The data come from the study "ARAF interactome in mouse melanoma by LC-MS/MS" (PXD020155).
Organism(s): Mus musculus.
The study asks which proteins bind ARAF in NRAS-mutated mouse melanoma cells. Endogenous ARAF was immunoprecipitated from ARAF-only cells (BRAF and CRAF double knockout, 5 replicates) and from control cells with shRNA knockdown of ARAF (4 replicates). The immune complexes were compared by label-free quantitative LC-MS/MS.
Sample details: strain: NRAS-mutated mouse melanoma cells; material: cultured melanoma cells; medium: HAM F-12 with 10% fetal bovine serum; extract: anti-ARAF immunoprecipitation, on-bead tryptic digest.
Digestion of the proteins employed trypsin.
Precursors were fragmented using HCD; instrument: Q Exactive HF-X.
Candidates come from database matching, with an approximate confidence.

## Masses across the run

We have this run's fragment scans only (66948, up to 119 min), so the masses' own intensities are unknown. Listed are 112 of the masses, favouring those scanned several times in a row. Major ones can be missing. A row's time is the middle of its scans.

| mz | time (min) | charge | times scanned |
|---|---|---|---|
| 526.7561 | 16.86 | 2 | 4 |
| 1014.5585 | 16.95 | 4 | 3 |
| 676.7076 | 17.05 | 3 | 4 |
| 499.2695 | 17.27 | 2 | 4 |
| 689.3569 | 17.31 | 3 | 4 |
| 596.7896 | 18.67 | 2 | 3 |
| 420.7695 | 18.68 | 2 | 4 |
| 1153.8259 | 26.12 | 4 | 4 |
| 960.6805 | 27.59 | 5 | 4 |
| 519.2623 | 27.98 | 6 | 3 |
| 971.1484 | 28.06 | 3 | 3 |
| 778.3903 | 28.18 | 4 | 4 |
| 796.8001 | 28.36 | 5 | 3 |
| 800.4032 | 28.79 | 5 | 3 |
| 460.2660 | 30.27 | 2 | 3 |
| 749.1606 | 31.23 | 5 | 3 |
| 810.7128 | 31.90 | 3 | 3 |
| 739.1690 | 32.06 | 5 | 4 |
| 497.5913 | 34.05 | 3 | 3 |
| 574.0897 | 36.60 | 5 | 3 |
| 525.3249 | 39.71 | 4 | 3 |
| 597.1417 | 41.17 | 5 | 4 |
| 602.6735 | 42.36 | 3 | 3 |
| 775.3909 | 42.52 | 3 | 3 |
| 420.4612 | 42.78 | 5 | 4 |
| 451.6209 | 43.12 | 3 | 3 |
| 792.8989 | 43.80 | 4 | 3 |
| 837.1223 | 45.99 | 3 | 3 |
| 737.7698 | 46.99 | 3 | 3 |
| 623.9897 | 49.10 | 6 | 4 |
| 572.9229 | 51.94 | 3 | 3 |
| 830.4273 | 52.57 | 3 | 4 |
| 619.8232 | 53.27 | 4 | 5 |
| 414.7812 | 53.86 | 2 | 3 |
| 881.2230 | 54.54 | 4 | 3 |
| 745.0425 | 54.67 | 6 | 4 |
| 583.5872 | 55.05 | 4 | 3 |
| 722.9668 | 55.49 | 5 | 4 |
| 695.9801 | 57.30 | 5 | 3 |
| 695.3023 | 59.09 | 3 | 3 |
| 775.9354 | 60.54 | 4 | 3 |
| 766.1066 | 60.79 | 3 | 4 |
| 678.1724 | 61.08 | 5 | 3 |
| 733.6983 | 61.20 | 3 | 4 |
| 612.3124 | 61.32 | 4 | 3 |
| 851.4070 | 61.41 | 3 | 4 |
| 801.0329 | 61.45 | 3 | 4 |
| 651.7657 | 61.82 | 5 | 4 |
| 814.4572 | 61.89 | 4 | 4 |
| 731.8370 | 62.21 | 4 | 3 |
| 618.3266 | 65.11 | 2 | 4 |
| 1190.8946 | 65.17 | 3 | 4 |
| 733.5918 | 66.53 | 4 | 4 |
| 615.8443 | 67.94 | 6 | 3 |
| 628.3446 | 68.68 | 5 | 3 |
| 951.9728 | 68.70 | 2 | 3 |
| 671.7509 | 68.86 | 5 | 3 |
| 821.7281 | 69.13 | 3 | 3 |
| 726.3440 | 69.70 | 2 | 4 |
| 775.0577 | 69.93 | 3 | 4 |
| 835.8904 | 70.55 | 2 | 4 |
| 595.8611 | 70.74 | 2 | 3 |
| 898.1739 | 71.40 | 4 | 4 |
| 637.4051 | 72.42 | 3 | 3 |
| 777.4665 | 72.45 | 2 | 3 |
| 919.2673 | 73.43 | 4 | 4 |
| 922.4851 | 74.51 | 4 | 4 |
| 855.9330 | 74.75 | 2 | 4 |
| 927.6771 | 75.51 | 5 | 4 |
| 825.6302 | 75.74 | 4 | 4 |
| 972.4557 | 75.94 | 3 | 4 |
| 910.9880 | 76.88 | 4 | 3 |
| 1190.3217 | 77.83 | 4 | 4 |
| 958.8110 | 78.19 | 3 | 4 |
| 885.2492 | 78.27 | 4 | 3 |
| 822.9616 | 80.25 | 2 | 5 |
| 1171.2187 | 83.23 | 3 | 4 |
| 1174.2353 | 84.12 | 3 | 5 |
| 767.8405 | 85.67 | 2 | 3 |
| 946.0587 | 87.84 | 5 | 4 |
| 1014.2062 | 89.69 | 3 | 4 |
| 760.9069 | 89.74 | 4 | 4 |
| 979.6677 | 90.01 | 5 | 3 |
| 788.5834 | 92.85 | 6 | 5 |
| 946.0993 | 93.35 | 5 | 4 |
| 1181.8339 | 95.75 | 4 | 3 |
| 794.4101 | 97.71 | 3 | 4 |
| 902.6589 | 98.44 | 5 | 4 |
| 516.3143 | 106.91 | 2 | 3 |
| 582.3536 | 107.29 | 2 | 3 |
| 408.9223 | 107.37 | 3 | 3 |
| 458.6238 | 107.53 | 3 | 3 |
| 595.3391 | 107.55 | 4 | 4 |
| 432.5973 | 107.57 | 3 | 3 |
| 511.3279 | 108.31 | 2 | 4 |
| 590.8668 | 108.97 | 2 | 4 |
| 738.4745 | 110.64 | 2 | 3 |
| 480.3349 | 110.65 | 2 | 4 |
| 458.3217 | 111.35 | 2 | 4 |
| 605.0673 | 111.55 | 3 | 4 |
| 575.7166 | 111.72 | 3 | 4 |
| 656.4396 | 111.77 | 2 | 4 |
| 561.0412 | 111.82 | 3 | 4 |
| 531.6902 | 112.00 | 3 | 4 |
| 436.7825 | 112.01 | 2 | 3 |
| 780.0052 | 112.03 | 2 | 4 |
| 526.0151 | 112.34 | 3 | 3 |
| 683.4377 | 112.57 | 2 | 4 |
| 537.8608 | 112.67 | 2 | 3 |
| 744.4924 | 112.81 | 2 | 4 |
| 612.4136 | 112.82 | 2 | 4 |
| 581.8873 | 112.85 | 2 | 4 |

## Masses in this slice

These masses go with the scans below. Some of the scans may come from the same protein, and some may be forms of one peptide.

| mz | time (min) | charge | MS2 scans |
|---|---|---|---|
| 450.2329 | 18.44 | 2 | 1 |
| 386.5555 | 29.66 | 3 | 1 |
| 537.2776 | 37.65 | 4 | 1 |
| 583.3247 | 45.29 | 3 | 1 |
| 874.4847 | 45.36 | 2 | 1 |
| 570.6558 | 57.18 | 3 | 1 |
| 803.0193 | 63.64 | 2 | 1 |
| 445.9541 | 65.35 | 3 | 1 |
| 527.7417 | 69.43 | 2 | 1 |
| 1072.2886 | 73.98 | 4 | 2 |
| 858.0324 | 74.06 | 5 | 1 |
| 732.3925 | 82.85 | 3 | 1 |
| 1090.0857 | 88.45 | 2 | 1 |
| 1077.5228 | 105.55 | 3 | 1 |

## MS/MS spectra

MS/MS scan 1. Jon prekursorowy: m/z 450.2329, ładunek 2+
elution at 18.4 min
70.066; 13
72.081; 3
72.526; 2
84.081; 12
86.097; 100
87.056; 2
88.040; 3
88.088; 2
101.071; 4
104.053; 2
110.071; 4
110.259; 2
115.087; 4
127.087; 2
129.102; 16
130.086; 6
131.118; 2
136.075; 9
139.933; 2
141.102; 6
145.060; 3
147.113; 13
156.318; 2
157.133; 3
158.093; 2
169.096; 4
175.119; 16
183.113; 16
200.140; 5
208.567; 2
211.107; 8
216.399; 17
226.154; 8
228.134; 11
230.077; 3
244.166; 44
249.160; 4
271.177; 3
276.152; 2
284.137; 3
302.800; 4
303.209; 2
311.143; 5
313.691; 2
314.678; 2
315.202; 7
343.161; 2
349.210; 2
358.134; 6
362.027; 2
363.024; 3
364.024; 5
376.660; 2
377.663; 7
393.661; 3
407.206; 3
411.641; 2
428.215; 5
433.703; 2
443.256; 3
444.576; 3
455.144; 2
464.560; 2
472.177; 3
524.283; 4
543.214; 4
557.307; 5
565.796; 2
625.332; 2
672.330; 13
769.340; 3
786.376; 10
Peptide call: INDQANPK [highly likely, 95%]
Peak labels: 147.113: y1, 244.166: y2, 557.307: y5, 672.330: y6, 786.376: y7, 228.134: b2, 343.161: b3, 129.102: y1-18, 130.086: y1-17, 226.154: y2-18, 769.340: y7-17, 211.107: b2-17, 200.140: a2, 230.077: int(ND), 358.134: int(NDQ), 70.066: P immonium, 84.081: K-17 immonium, 86.097: L/I immonium, 87.056: N immonium, 88.040: D immonium, 101.071: Q immonium

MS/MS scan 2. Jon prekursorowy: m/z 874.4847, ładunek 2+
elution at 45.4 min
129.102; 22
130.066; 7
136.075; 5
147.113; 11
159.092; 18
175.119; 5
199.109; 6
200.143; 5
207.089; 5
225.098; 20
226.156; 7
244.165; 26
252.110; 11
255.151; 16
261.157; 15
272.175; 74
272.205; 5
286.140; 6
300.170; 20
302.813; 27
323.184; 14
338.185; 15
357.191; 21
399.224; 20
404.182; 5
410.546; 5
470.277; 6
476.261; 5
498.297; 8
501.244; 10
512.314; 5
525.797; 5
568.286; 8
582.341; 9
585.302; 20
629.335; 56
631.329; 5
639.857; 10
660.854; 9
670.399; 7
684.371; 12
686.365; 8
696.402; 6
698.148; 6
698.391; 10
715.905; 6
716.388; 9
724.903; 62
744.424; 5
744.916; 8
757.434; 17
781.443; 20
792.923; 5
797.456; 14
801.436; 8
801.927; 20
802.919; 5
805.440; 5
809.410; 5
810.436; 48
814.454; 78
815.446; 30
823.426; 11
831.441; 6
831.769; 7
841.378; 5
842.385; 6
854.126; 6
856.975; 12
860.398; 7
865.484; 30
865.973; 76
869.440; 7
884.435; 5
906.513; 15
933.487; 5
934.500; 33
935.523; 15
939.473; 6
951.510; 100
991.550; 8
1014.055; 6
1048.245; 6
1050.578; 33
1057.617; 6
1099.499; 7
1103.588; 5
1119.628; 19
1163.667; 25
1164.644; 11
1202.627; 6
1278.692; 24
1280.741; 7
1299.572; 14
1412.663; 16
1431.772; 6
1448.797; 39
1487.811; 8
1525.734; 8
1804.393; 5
Peptide call: WIGLDLVHGKPRDNK [almost certain, 99%]
Peak labels: 147.113: y1, 261.157: y2, 629.335: y5, 757.434: y6, 814.454: y7, 951.510: y8, 476.261: y8^2, 1050.578: y9, 525.797: y9^2, 1163.667: y10, 582.341: y10^2, 1278.692: y11, 639.857: y11^2, 696.402: y12^2, 1448.797: y13, 724.903: y13^2, 781.443: y14^2, 300.170: b2, 357.191: b3, 470.277: b4, 585.302: b5, 698.391: b6, 797.456: b7, 934.500: b8, 991.550: b9, 1119.628: b10, 1487.811: b13, 744.424: b13^2, 801.436: b14^2, 129.102: y1-18, 399.224: y7-17^2, 933.487: y8-18, 631.329: y11-17^2, 1431.772: y13-17, 715.905: y13-18^2, 716.388: y13-17^2, 792.923: b14-17^2, 272.175: a2, 865.484: precursor-18^2, 865.973: precursor-17^2, 226.156: int(KP), 286.140: int(GLD), 323.184: int(HGK), 159.092: W immonium

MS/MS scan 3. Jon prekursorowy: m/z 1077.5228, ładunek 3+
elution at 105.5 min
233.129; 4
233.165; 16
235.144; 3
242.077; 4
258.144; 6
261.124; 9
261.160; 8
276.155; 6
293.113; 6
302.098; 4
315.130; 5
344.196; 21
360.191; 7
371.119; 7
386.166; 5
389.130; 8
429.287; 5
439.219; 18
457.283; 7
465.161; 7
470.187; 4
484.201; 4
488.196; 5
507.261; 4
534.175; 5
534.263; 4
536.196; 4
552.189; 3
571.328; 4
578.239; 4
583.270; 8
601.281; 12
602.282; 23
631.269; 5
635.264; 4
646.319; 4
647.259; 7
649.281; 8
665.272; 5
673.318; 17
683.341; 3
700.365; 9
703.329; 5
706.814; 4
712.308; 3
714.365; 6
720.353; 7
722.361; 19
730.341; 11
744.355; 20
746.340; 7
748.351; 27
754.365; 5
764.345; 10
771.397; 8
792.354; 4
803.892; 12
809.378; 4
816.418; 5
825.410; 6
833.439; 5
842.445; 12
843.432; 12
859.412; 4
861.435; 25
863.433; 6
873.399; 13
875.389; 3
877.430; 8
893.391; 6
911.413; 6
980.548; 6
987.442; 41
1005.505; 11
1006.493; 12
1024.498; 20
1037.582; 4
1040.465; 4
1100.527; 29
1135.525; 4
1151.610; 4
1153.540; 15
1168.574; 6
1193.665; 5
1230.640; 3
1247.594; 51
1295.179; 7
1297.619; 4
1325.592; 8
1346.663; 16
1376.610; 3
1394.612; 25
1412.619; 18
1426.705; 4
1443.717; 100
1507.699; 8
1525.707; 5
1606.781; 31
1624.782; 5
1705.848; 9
Peptide call: LFSGEDVLYEGDSIVYPVFINEAAYYEK [almost certain, 99%]
Peak labels: 276.155: y2, 439.219: y3, 602.282: y4, 673.318: y5, 744.355: y6, 873.399: y7, 987.442: y8, 1100.527: y9, 1247.594: y10, 1346.663: y11, 1443.717: y12, 722.361: y12^2, 1606.781: y13, 803.892: y13^2, 1705.848: y14, 261.160: b2, 649.281: b6, 748.351: b7, 861.435: b8, 1024.498: b9, 1153.540: b10, 1325.592: b12, 1412.619: b13, 1525.707: b14, 1624.782: b15, 258.144: y2-18, 631.269: b6-18, 730.341: b7-18, 843.432: b8-18, 1006.493: b9-18, 1135.525: b10-18, 1394.612: b13-18, 1507.699: b14-18, 233.165: a2, 720.353: a7, 833.439: a8, 233.129: int(YP-28), 261.124: int(YP), 293.113: int(YE), 302.098: int(GED), 315.130: int(NEA), 344.196: int(PVF), 360.191: int(VYP), 386.166: int(NEAA), 389.130: int(SGED), 457.283: int(PVFI), 465.161: int(YEGD), 507.261: int(YPVF), 571.328: int(PVFIN), 700.365: int(PVFINE)

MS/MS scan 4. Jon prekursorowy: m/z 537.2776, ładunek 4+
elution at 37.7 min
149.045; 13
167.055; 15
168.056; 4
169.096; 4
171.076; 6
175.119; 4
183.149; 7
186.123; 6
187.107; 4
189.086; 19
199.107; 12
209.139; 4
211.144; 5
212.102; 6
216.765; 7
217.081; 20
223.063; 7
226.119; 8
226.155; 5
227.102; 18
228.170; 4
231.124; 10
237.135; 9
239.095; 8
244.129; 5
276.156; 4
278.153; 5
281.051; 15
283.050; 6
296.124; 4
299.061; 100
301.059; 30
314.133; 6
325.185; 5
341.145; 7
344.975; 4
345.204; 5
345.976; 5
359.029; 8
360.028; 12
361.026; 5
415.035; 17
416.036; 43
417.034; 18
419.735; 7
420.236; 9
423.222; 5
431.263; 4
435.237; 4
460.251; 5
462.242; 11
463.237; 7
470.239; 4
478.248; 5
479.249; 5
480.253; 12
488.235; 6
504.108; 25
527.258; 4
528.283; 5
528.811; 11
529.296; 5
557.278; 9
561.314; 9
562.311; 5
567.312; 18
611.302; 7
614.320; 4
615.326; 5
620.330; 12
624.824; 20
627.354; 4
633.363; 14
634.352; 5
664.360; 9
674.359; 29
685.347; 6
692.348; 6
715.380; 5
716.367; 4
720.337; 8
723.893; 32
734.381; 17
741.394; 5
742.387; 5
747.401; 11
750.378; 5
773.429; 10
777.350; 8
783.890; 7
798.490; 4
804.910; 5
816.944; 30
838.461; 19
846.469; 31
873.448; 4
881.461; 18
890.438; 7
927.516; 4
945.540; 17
Peptide call: SEAPESVVVDYNNRKPVSR [almost certain, 99%]
Peak labels: 175.119: y1, 567.312: y9^2, 624.824: y10^2, 674.359: y11^2, 723.893: y12^2, 773.429: y13^2, 816.944: y14^2, 881.461: y15^2, 620.330: y16^3, 217.081: b2, 715.380: y12-17^2, 189.086: a2, 296.124: int(PES-18), 314.133: int(PES)
Likely co-fragmented peptide: KVVNPLFEK/2 at m/z 537.32, with 228.170: b2, 276.156: y2, 423.222: y3, 633.363: y5, 747.401: y6, 798.490: b7, 846.469: y7, 945.540: y8

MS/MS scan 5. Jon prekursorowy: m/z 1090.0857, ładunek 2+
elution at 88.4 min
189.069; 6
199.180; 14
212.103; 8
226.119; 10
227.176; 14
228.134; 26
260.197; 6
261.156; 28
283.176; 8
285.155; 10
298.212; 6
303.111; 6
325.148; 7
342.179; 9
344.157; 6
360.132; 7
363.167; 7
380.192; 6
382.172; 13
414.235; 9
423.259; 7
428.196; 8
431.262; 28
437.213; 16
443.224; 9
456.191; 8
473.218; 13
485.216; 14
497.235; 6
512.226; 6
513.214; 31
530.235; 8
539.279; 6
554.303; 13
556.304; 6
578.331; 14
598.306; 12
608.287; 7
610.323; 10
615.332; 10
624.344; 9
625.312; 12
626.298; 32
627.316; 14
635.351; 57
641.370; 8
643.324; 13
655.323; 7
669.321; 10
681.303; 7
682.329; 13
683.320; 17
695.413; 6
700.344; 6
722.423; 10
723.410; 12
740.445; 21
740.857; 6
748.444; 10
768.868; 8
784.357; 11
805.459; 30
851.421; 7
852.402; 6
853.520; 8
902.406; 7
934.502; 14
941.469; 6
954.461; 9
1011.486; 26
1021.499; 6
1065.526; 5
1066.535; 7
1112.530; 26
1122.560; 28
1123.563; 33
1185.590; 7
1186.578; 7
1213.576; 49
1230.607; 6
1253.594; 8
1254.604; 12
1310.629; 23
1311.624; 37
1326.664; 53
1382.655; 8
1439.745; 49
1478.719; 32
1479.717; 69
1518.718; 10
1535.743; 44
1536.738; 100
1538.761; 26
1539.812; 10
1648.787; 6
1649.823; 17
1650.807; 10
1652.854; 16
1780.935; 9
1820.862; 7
Peptide call: ILATGANVILTTGGIDDMYLK [almost certain, 99%]
Peak labels: 260.197: y2, 423.259: y3, 554.303: y4, 669.321: y5, 784.357: y6, 954.461: y8, 1011.486: y9, 1112.530: y10, 1213.576: y11, 1326.664: y12, 1439.745: y13, 1652.854: y15, 1780.935: y17, 227.176: b2, 298.212: b3, 641.370: b7, 853.520: b9, 655.323: y12-17^2, 624.344: b7-17, 722.423: b8-18, 723.410: b8-17, 199.180: a2, 285.155: int(ANV), 342.179: int(GANV), 344.157: int(TGAN)
Likely co-fragmented peptide: GIGMGNLGPAGMGMEGIGFGINK/2 at m/z 1089.53, with 228.134: b3, 261.156: y2, 431.262: y4, 578.331: y5, 635.351: y6, 643.324: b7, 700.344: b8, 805.459: y8, 934.502: y9, 1122.560: y11, 1310.629: y13, 1478.719: y15, 1535.743: y16

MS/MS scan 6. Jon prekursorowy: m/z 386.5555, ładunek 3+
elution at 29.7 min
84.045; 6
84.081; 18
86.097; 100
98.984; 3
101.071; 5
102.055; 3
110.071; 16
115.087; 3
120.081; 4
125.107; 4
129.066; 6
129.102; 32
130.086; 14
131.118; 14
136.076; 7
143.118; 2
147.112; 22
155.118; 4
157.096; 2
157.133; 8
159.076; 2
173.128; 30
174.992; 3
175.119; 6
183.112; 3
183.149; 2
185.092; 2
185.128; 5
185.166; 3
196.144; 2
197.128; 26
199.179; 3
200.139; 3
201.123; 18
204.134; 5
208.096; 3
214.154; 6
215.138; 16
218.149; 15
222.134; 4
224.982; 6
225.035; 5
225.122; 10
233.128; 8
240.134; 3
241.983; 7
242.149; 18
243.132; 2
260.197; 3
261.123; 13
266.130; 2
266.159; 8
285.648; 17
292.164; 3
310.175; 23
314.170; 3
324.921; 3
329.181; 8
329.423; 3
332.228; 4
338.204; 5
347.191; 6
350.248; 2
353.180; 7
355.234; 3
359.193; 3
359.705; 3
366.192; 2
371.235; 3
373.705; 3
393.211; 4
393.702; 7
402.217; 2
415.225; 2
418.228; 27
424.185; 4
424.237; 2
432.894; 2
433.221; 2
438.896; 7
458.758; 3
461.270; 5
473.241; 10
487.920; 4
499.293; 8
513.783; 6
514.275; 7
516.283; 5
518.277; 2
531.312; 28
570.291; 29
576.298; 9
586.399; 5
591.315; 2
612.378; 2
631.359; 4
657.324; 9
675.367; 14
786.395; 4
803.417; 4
Peptide call: LQIQVDEKGK [almost certain, 99%]
Peak labels: 147.112: y1, 204.134: y2, 332.228: y3, 461.270: y4, 576.298: y5, 675.367: y6, 803.417: y7, 402.217: y7^2, 458.758: y8^2, 242.149: b2, 355.234: b3, 129.102: y1-18, 130.086: y1-17, 222.134: y4-18^2, 329.181: y6-18^2, 786.395: y7-17, 393.211: y7-18^2, 393.702: y7-17^2, 513.783: y9-18^2, 514.275: y9-17^2, 225.122: b2-17, 338.204: b3-17, 214.154: a2, 84.045: E-18 immonium, 84.081: K-17 immonium, 86.097: L/I immonium, 101.071: Q immonium, 102.055: E immonium

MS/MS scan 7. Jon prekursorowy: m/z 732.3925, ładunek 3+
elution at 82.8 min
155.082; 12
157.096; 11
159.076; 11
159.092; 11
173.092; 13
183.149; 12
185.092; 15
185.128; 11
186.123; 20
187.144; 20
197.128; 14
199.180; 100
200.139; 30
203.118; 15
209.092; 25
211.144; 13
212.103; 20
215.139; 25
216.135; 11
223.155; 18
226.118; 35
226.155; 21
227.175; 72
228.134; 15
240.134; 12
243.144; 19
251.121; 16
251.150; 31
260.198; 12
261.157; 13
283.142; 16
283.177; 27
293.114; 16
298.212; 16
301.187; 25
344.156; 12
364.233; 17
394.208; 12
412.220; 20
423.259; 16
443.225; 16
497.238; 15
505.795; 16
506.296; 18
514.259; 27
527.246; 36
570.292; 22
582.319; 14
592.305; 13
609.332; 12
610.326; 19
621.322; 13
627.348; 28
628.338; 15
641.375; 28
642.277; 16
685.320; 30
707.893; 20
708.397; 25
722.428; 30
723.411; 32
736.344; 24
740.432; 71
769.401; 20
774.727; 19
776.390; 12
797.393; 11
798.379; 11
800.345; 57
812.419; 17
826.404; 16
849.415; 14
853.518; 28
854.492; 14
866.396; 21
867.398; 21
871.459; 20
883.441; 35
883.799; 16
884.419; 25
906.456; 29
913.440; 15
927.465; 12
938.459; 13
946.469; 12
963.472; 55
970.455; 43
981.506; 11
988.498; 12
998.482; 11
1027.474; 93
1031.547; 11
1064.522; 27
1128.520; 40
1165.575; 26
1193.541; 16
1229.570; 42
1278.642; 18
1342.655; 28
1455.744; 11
Compared with scan 5, the neutral mass is about 16.00 Da heavier. Shared peaks include scan 5's b2, b3, b9, y2 and y3. Moved by the same mass: scan 5's y4 to 570.292, y5 to 685.320, y6 to 800.345, y8 to 970.455, y9 to 1027.474.
Peptide call: ILATGANVILTTGGIDDM[+15.9949]YLK [almost certain, 99%]
Peak labels: 260.198: y2, 423.259: y3, 570.292: y4, 685.320: y5, 800.345: y6, 913.440: y7, 970.455: y8, 1027.474: y9, 1128.520: y10, 1229.570: y11, 1342.655: y12, 1455.744: y13, 227.175: b2, 298.212: b3, 740.432: b8, 853.518: b9, 506.296: y4-64, 621.322: y5-64, 906.456: y8-64, 963.472: y9-64, 1064.522: y10-64, 1165.575: y11-64, 769.401: y14-17^2, 826.404: y15-17^2, 722.428: b8-18, 723.411: b8-17, 199.180: a2, 228.134: int(GGI), 344.156: int(TGAN)

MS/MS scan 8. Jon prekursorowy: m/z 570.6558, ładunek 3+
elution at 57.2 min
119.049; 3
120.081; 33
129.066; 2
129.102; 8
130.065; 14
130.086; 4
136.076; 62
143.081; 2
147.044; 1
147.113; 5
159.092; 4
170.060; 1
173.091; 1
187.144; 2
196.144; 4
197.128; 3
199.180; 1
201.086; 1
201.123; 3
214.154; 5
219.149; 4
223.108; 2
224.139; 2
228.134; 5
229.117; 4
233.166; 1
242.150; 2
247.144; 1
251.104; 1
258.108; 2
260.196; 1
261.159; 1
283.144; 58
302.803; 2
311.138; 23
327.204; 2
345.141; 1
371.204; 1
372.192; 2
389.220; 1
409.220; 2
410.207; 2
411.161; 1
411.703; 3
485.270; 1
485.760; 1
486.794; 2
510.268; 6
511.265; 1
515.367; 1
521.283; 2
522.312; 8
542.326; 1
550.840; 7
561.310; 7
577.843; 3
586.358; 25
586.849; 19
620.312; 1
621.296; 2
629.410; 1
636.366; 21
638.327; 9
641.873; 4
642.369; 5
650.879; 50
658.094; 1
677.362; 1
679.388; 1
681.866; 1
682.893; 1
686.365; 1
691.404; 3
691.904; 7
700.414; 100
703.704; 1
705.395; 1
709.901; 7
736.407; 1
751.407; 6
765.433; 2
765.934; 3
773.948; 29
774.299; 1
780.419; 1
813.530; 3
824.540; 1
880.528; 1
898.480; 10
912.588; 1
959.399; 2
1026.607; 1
Peptide call: YFVEAGAMAVRRVLK [almost certain, 99%]
Peak labels: 147.113: y1, 260.196: y2, 515.367: y4, 550.840: y10^2, 586.358: y11^2, 650.879: y12^2, 700.414: y13^2, 773.948: y14^2, 311.138: b2, 410.207: b3, 129.102: y1-18, 130.086: y1-17, 824.540: y7-17, 542.326: y10-17^2, 577.843: y11-17^2, 641.873: y12-18^2, 642.369: y12-17^2, 691.404: y13-18^2, 691.904: y13-17^2, 765.433: y14-17^2, 283.144: a2, 129.066: int(AG), 173.091: int(EA-28), 201.086: int(EA), 201.123: int(VE-28), 219.149: int(FV-28), 229.117: int(VE), 247.144: int(FV), 258.108: int(EAG), 120.081: F immonium, 136.076: Y immonium, 765.934: y14-17^2 13C
Likely co-fragmented peptide: QLFLQTYAR/2 at m/z 570.31, with 242.150: b2, 389.220: b3, 409.220: y3, 510.268: y4, 638.327: y5, 751.407: y6, 898.480: y7

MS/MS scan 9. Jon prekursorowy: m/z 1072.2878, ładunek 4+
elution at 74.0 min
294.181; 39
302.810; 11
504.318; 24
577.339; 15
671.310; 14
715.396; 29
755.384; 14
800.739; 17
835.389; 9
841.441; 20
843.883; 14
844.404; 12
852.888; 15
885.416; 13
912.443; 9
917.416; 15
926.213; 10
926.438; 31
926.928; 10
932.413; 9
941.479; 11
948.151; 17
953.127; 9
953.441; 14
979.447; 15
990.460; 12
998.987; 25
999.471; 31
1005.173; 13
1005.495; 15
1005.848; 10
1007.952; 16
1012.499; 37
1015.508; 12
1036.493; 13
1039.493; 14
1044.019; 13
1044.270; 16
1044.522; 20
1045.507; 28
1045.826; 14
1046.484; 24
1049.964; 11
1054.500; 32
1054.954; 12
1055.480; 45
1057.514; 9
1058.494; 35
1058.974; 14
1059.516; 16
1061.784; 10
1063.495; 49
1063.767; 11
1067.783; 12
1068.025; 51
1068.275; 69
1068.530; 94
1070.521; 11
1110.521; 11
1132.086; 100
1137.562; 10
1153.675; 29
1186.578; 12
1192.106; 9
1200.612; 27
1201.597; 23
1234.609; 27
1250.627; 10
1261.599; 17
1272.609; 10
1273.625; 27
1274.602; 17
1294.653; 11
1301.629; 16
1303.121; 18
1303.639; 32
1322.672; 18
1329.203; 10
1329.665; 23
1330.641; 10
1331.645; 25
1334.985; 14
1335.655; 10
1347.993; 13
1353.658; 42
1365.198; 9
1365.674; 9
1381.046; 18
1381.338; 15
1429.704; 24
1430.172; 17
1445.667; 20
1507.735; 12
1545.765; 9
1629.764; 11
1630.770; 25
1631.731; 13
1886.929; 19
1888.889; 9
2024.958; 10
Peptide call: NLGSVDFPRTADGDLAGTVHPQLQDHDFEPLRPGEPIFK [highly likely, 90%]
Peak labels: 294.181: y2, 504.318: y4, 1153.675: y10, 577.339: y10^2, 715.396: y12^2, 841.441: y14^2, 1132.086: y19^2, 1200.612: y20^2, 800.739: y20^3, 1329.203: y23^2, 1005.173: y27^3, 1272.609: y34^3, 1353.658: y37^3, 1015.508: y37^4, 1273.625: b12, 1330.641: b13, 1445.667: b14, 1629.764: b16, 1886.929: b19, 1012.499: b20^2, 1303.121: b25^2, 953.127: b27^3, 1261.599: b35^3, 1331.645: b37^3, 1192.106: y20-17^2, 1070.521: b10-17, 835.389: b17-17^2, 885.416: b18-18^2, 1067.783: precursor-18^4, 1068.025: precursor-17^4, 1068.275: precursor-17^4 13C, 1068.530: precursor-17^4 13C2

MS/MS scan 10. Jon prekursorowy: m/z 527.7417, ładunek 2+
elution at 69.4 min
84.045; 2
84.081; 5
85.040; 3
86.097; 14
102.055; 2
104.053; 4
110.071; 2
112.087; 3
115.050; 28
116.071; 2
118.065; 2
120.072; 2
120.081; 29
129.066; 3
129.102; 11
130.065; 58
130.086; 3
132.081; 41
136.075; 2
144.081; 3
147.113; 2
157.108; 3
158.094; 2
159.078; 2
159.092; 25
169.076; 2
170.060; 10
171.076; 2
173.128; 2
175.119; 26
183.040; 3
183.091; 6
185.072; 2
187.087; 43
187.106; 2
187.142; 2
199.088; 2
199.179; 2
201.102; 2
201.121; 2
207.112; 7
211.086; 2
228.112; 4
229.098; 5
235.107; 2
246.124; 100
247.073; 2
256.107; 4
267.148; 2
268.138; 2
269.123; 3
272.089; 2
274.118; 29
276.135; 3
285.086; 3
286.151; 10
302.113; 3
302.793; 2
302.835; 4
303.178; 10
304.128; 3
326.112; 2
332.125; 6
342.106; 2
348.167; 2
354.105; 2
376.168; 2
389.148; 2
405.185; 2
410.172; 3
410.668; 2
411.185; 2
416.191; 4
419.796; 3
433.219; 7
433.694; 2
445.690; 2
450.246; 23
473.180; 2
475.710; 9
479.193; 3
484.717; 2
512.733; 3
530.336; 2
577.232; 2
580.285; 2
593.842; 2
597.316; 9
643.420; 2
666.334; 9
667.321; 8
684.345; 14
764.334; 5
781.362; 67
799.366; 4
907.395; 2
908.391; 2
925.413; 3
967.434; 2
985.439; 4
Peptide call: none found

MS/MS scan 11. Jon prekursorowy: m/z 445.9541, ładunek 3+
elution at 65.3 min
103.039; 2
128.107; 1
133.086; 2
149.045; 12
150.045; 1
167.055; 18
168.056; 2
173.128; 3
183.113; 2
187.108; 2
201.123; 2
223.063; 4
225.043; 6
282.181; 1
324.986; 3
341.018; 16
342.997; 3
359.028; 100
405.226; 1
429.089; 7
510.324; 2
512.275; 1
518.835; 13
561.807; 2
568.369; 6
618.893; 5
Peptide call: VTVPALLRLTPR [highly likely, 90%]
Peak labels: 518.835: y9^2, 568.369: y10^2, 618.893: y11^2, 201.123: b2, 510.324: y9-17^2, 183.113: b2-18, 282.181: b3-18, 173.128: a2

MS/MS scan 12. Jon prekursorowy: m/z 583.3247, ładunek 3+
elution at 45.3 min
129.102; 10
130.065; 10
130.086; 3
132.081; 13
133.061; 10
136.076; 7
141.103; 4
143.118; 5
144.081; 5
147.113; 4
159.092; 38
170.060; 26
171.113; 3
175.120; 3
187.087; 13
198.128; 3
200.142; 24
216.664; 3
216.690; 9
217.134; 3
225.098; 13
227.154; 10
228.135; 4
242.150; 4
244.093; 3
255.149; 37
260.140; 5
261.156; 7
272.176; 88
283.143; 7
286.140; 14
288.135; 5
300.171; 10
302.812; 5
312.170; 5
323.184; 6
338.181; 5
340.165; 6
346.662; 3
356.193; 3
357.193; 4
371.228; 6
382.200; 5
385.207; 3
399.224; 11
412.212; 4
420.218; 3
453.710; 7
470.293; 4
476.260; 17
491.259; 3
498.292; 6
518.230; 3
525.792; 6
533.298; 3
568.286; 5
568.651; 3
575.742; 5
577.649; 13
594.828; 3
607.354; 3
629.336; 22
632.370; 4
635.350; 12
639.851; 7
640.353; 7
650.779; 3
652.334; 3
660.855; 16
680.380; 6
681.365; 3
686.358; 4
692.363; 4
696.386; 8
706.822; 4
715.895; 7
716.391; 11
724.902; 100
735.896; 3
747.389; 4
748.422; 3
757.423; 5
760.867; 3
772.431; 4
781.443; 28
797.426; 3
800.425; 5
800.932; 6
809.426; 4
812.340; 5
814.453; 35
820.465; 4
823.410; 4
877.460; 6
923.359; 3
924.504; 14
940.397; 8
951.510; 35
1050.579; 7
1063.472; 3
Same neutral mass as scan 2, at another charge and at about the same time. Recurring here: scan 2's y8, y8^2, y9, y9^2, y11^2, y12^2, y13^2 and y14^2.
Peptide call: WIGLDLVHGKPRDNK [almost certain, 99%]
Peak labels: 147.113: y1, 261.156: y2, 629.336: y5, 814.453: y7, 951.510: y8, 476.260: y8^2, 1050.579: y9, 525.792: y9^2, 639.851: y11^2, 696.386: y12^2, 724.902: y13^2, 781.443: y14^2, 300.171: b2, 357.193: b3, 129.102: y1-18, 130.086: y1-17, 797.426: y7-17, 715.895: y13-18^2, 716.391: y13-17^2, 680.380: b6-18, 735.896: b13-17^2, 272.176: a2, 577.649: precursor-17^3, 143.118: int(IG-28), 171.113: int(IG), 286.140: int(GLD), 323.184: int(HGK), 399.224: int(IGLD), 159.092: W immonium, 640.353: y11^2 13C

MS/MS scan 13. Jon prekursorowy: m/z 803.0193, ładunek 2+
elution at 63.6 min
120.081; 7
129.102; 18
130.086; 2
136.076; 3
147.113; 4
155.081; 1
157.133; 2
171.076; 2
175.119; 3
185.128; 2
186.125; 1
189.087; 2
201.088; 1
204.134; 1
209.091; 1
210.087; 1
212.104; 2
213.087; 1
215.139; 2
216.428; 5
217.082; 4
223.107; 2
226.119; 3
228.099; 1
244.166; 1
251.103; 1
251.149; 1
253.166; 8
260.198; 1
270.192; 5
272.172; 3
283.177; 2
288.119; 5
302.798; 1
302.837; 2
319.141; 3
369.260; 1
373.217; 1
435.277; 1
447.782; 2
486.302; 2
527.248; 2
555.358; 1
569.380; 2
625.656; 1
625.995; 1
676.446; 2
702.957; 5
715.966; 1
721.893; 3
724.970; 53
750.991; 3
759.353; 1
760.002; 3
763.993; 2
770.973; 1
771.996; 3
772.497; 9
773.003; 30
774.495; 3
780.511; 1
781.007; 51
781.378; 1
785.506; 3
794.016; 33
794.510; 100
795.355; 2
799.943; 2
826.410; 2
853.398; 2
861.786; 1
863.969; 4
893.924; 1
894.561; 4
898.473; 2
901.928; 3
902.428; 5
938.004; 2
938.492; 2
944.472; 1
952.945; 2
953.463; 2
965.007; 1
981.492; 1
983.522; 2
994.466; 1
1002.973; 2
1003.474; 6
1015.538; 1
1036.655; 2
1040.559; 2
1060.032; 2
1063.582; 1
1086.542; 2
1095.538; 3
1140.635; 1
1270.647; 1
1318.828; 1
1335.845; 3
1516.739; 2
Peptide call: IRVTVPALLRLTPR [almost certain, 99%]
Peak labels: 175.119: y1, 272.172: y2, 373.217: y3, 486.302: y4, 1036.655: y9, 1335.845: y12, 270.192: b2, 369.260: b3, 569.380: b5, 715.966: b13^2, 1318.828: y12-17, 253.166: b2-17, 794.016: precursor-18^2, 794.510: precursor-17^2

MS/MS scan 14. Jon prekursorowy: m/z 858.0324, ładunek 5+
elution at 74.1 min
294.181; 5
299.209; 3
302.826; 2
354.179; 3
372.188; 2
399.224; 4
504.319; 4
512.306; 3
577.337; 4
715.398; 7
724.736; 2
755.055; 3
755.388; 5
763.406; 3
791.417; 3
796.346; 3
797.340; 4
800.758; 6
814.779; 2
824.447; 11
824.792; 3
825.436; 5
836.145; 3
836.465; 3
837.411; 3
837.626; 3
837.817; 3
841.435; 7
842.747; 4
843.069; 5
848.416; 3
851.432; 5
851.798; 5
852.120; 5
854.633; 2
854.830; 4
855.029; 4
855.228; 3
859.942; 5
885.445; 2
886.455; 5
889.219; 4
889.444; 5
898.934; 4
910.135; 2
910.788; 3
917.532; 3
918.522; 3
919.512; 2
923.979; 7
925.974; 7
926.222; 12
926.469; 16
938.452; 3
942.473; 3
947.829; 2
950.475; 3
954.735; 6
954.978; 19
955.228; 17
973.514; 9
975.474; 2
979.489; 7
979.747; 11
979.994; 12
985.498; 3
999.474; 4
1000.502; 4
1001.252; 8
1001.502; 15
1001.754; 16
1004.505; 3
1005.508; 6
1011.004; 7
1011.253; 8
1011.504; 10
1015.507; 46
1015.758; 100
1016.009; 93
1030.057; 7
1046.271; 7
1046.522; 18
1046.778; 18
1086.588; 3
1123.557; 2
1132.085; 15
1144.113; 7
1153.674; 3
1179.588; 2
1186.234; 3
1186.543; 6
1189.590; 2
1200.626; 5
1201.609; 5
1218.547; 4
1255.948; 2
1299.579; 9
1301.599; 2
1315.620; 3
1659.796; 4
The same neutral mass as scan 9, in a different charge state and at about the same time. Shared peaks include scan 9's y2, y4, y10, y10^2, y12^2, y14^2 and y19^2.
Peptide call: NLGSVDFPRTADGDLAGTVHPQLQDHDFEPLRPGEPIFK [highly likely, 90%]
Peak labels: 294.181: y2, 504.319: y4, 1153.674: y10, 577.337: y10^2, 715.398: y12^2, 841.435: y14^2, 1132.085: y19^2, 755.055: y19^3, 886.455: y23^3, 910.135: y24^3, 947.829: y25^3, 372.188: b4, 1011.004: y17-17^2, 354.179: b4-18, 854.633: precursor-17^5, 755.388: y19^3 13C, 854.830: precursor-17^5 13C, 855.029: precursor-17^5 13C2, 855.228: precursor-17^5 13C3, 1011.504: y17-17^2 13C

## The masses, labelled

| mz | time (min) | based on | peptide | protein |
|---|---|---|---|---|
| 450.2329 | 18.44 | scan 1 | INDQANPK | Phf3 |
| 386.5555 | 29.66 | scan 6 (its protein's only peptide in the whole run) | LQIQVDEKGK | Iscu (rests on one peptide) |
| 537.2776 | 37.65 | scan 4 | SEAPESVVVDYNNRKPVSR | Zbtb10 |
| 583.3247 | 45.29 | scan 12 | WIGLDLVHGKPRDNK | Tcp1 |
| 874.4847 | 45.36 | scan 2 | WIGLDLVHGKPRDNK | Tcp1 |
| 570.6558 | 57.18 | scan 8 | YFVEAGAMAVRRVLK | Tcp1 |
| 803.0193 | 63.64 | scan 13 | IRVTVPALLRLTPR | Acy3 |
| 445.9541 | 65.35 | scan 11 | VTVPALLRLTPR | Acy3 |
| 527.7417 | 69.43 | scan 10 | unlabelled | - |
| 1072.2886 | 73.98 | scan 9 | NLGSVDFPRTADGDLAGTVHPQLQDHDFEPLRPGEPIFK | Acy3 |
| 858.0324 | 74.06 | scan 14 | NLGSVDFPRTADGDLAGTVHPQLQDHDFEPLRPGEPIFK | Acy3 |
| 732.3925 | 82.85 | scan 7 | ILATGANVILTTGGIDDM[+15.9949]YLK | Tcp1 |
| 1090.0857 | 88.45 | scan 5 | ILATGANVILTTGGIDDMYLK | Tcp1 |
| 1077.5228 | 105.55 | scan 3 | LFSGEDVLYEGDSIVYPVFINEAAYYEK | Acy3 |

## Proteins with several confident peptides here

- Scans 2, 5, 7, 8 and 12: 3 peptides of T-complex protein 1 subunit alpha (Tcp1, P11983). These scans cover residues 278-313 and 485-499 of its 556 residues.
- Scans 3, 9, 11, 13 and 14: 4 peptides of N-acyl-aromatic-L-amino acid amidohydrolase (carboxylate-forming) (Acy3, Q91XE4). These scans cover residues 224-290 and 300-313 of its 318 residues.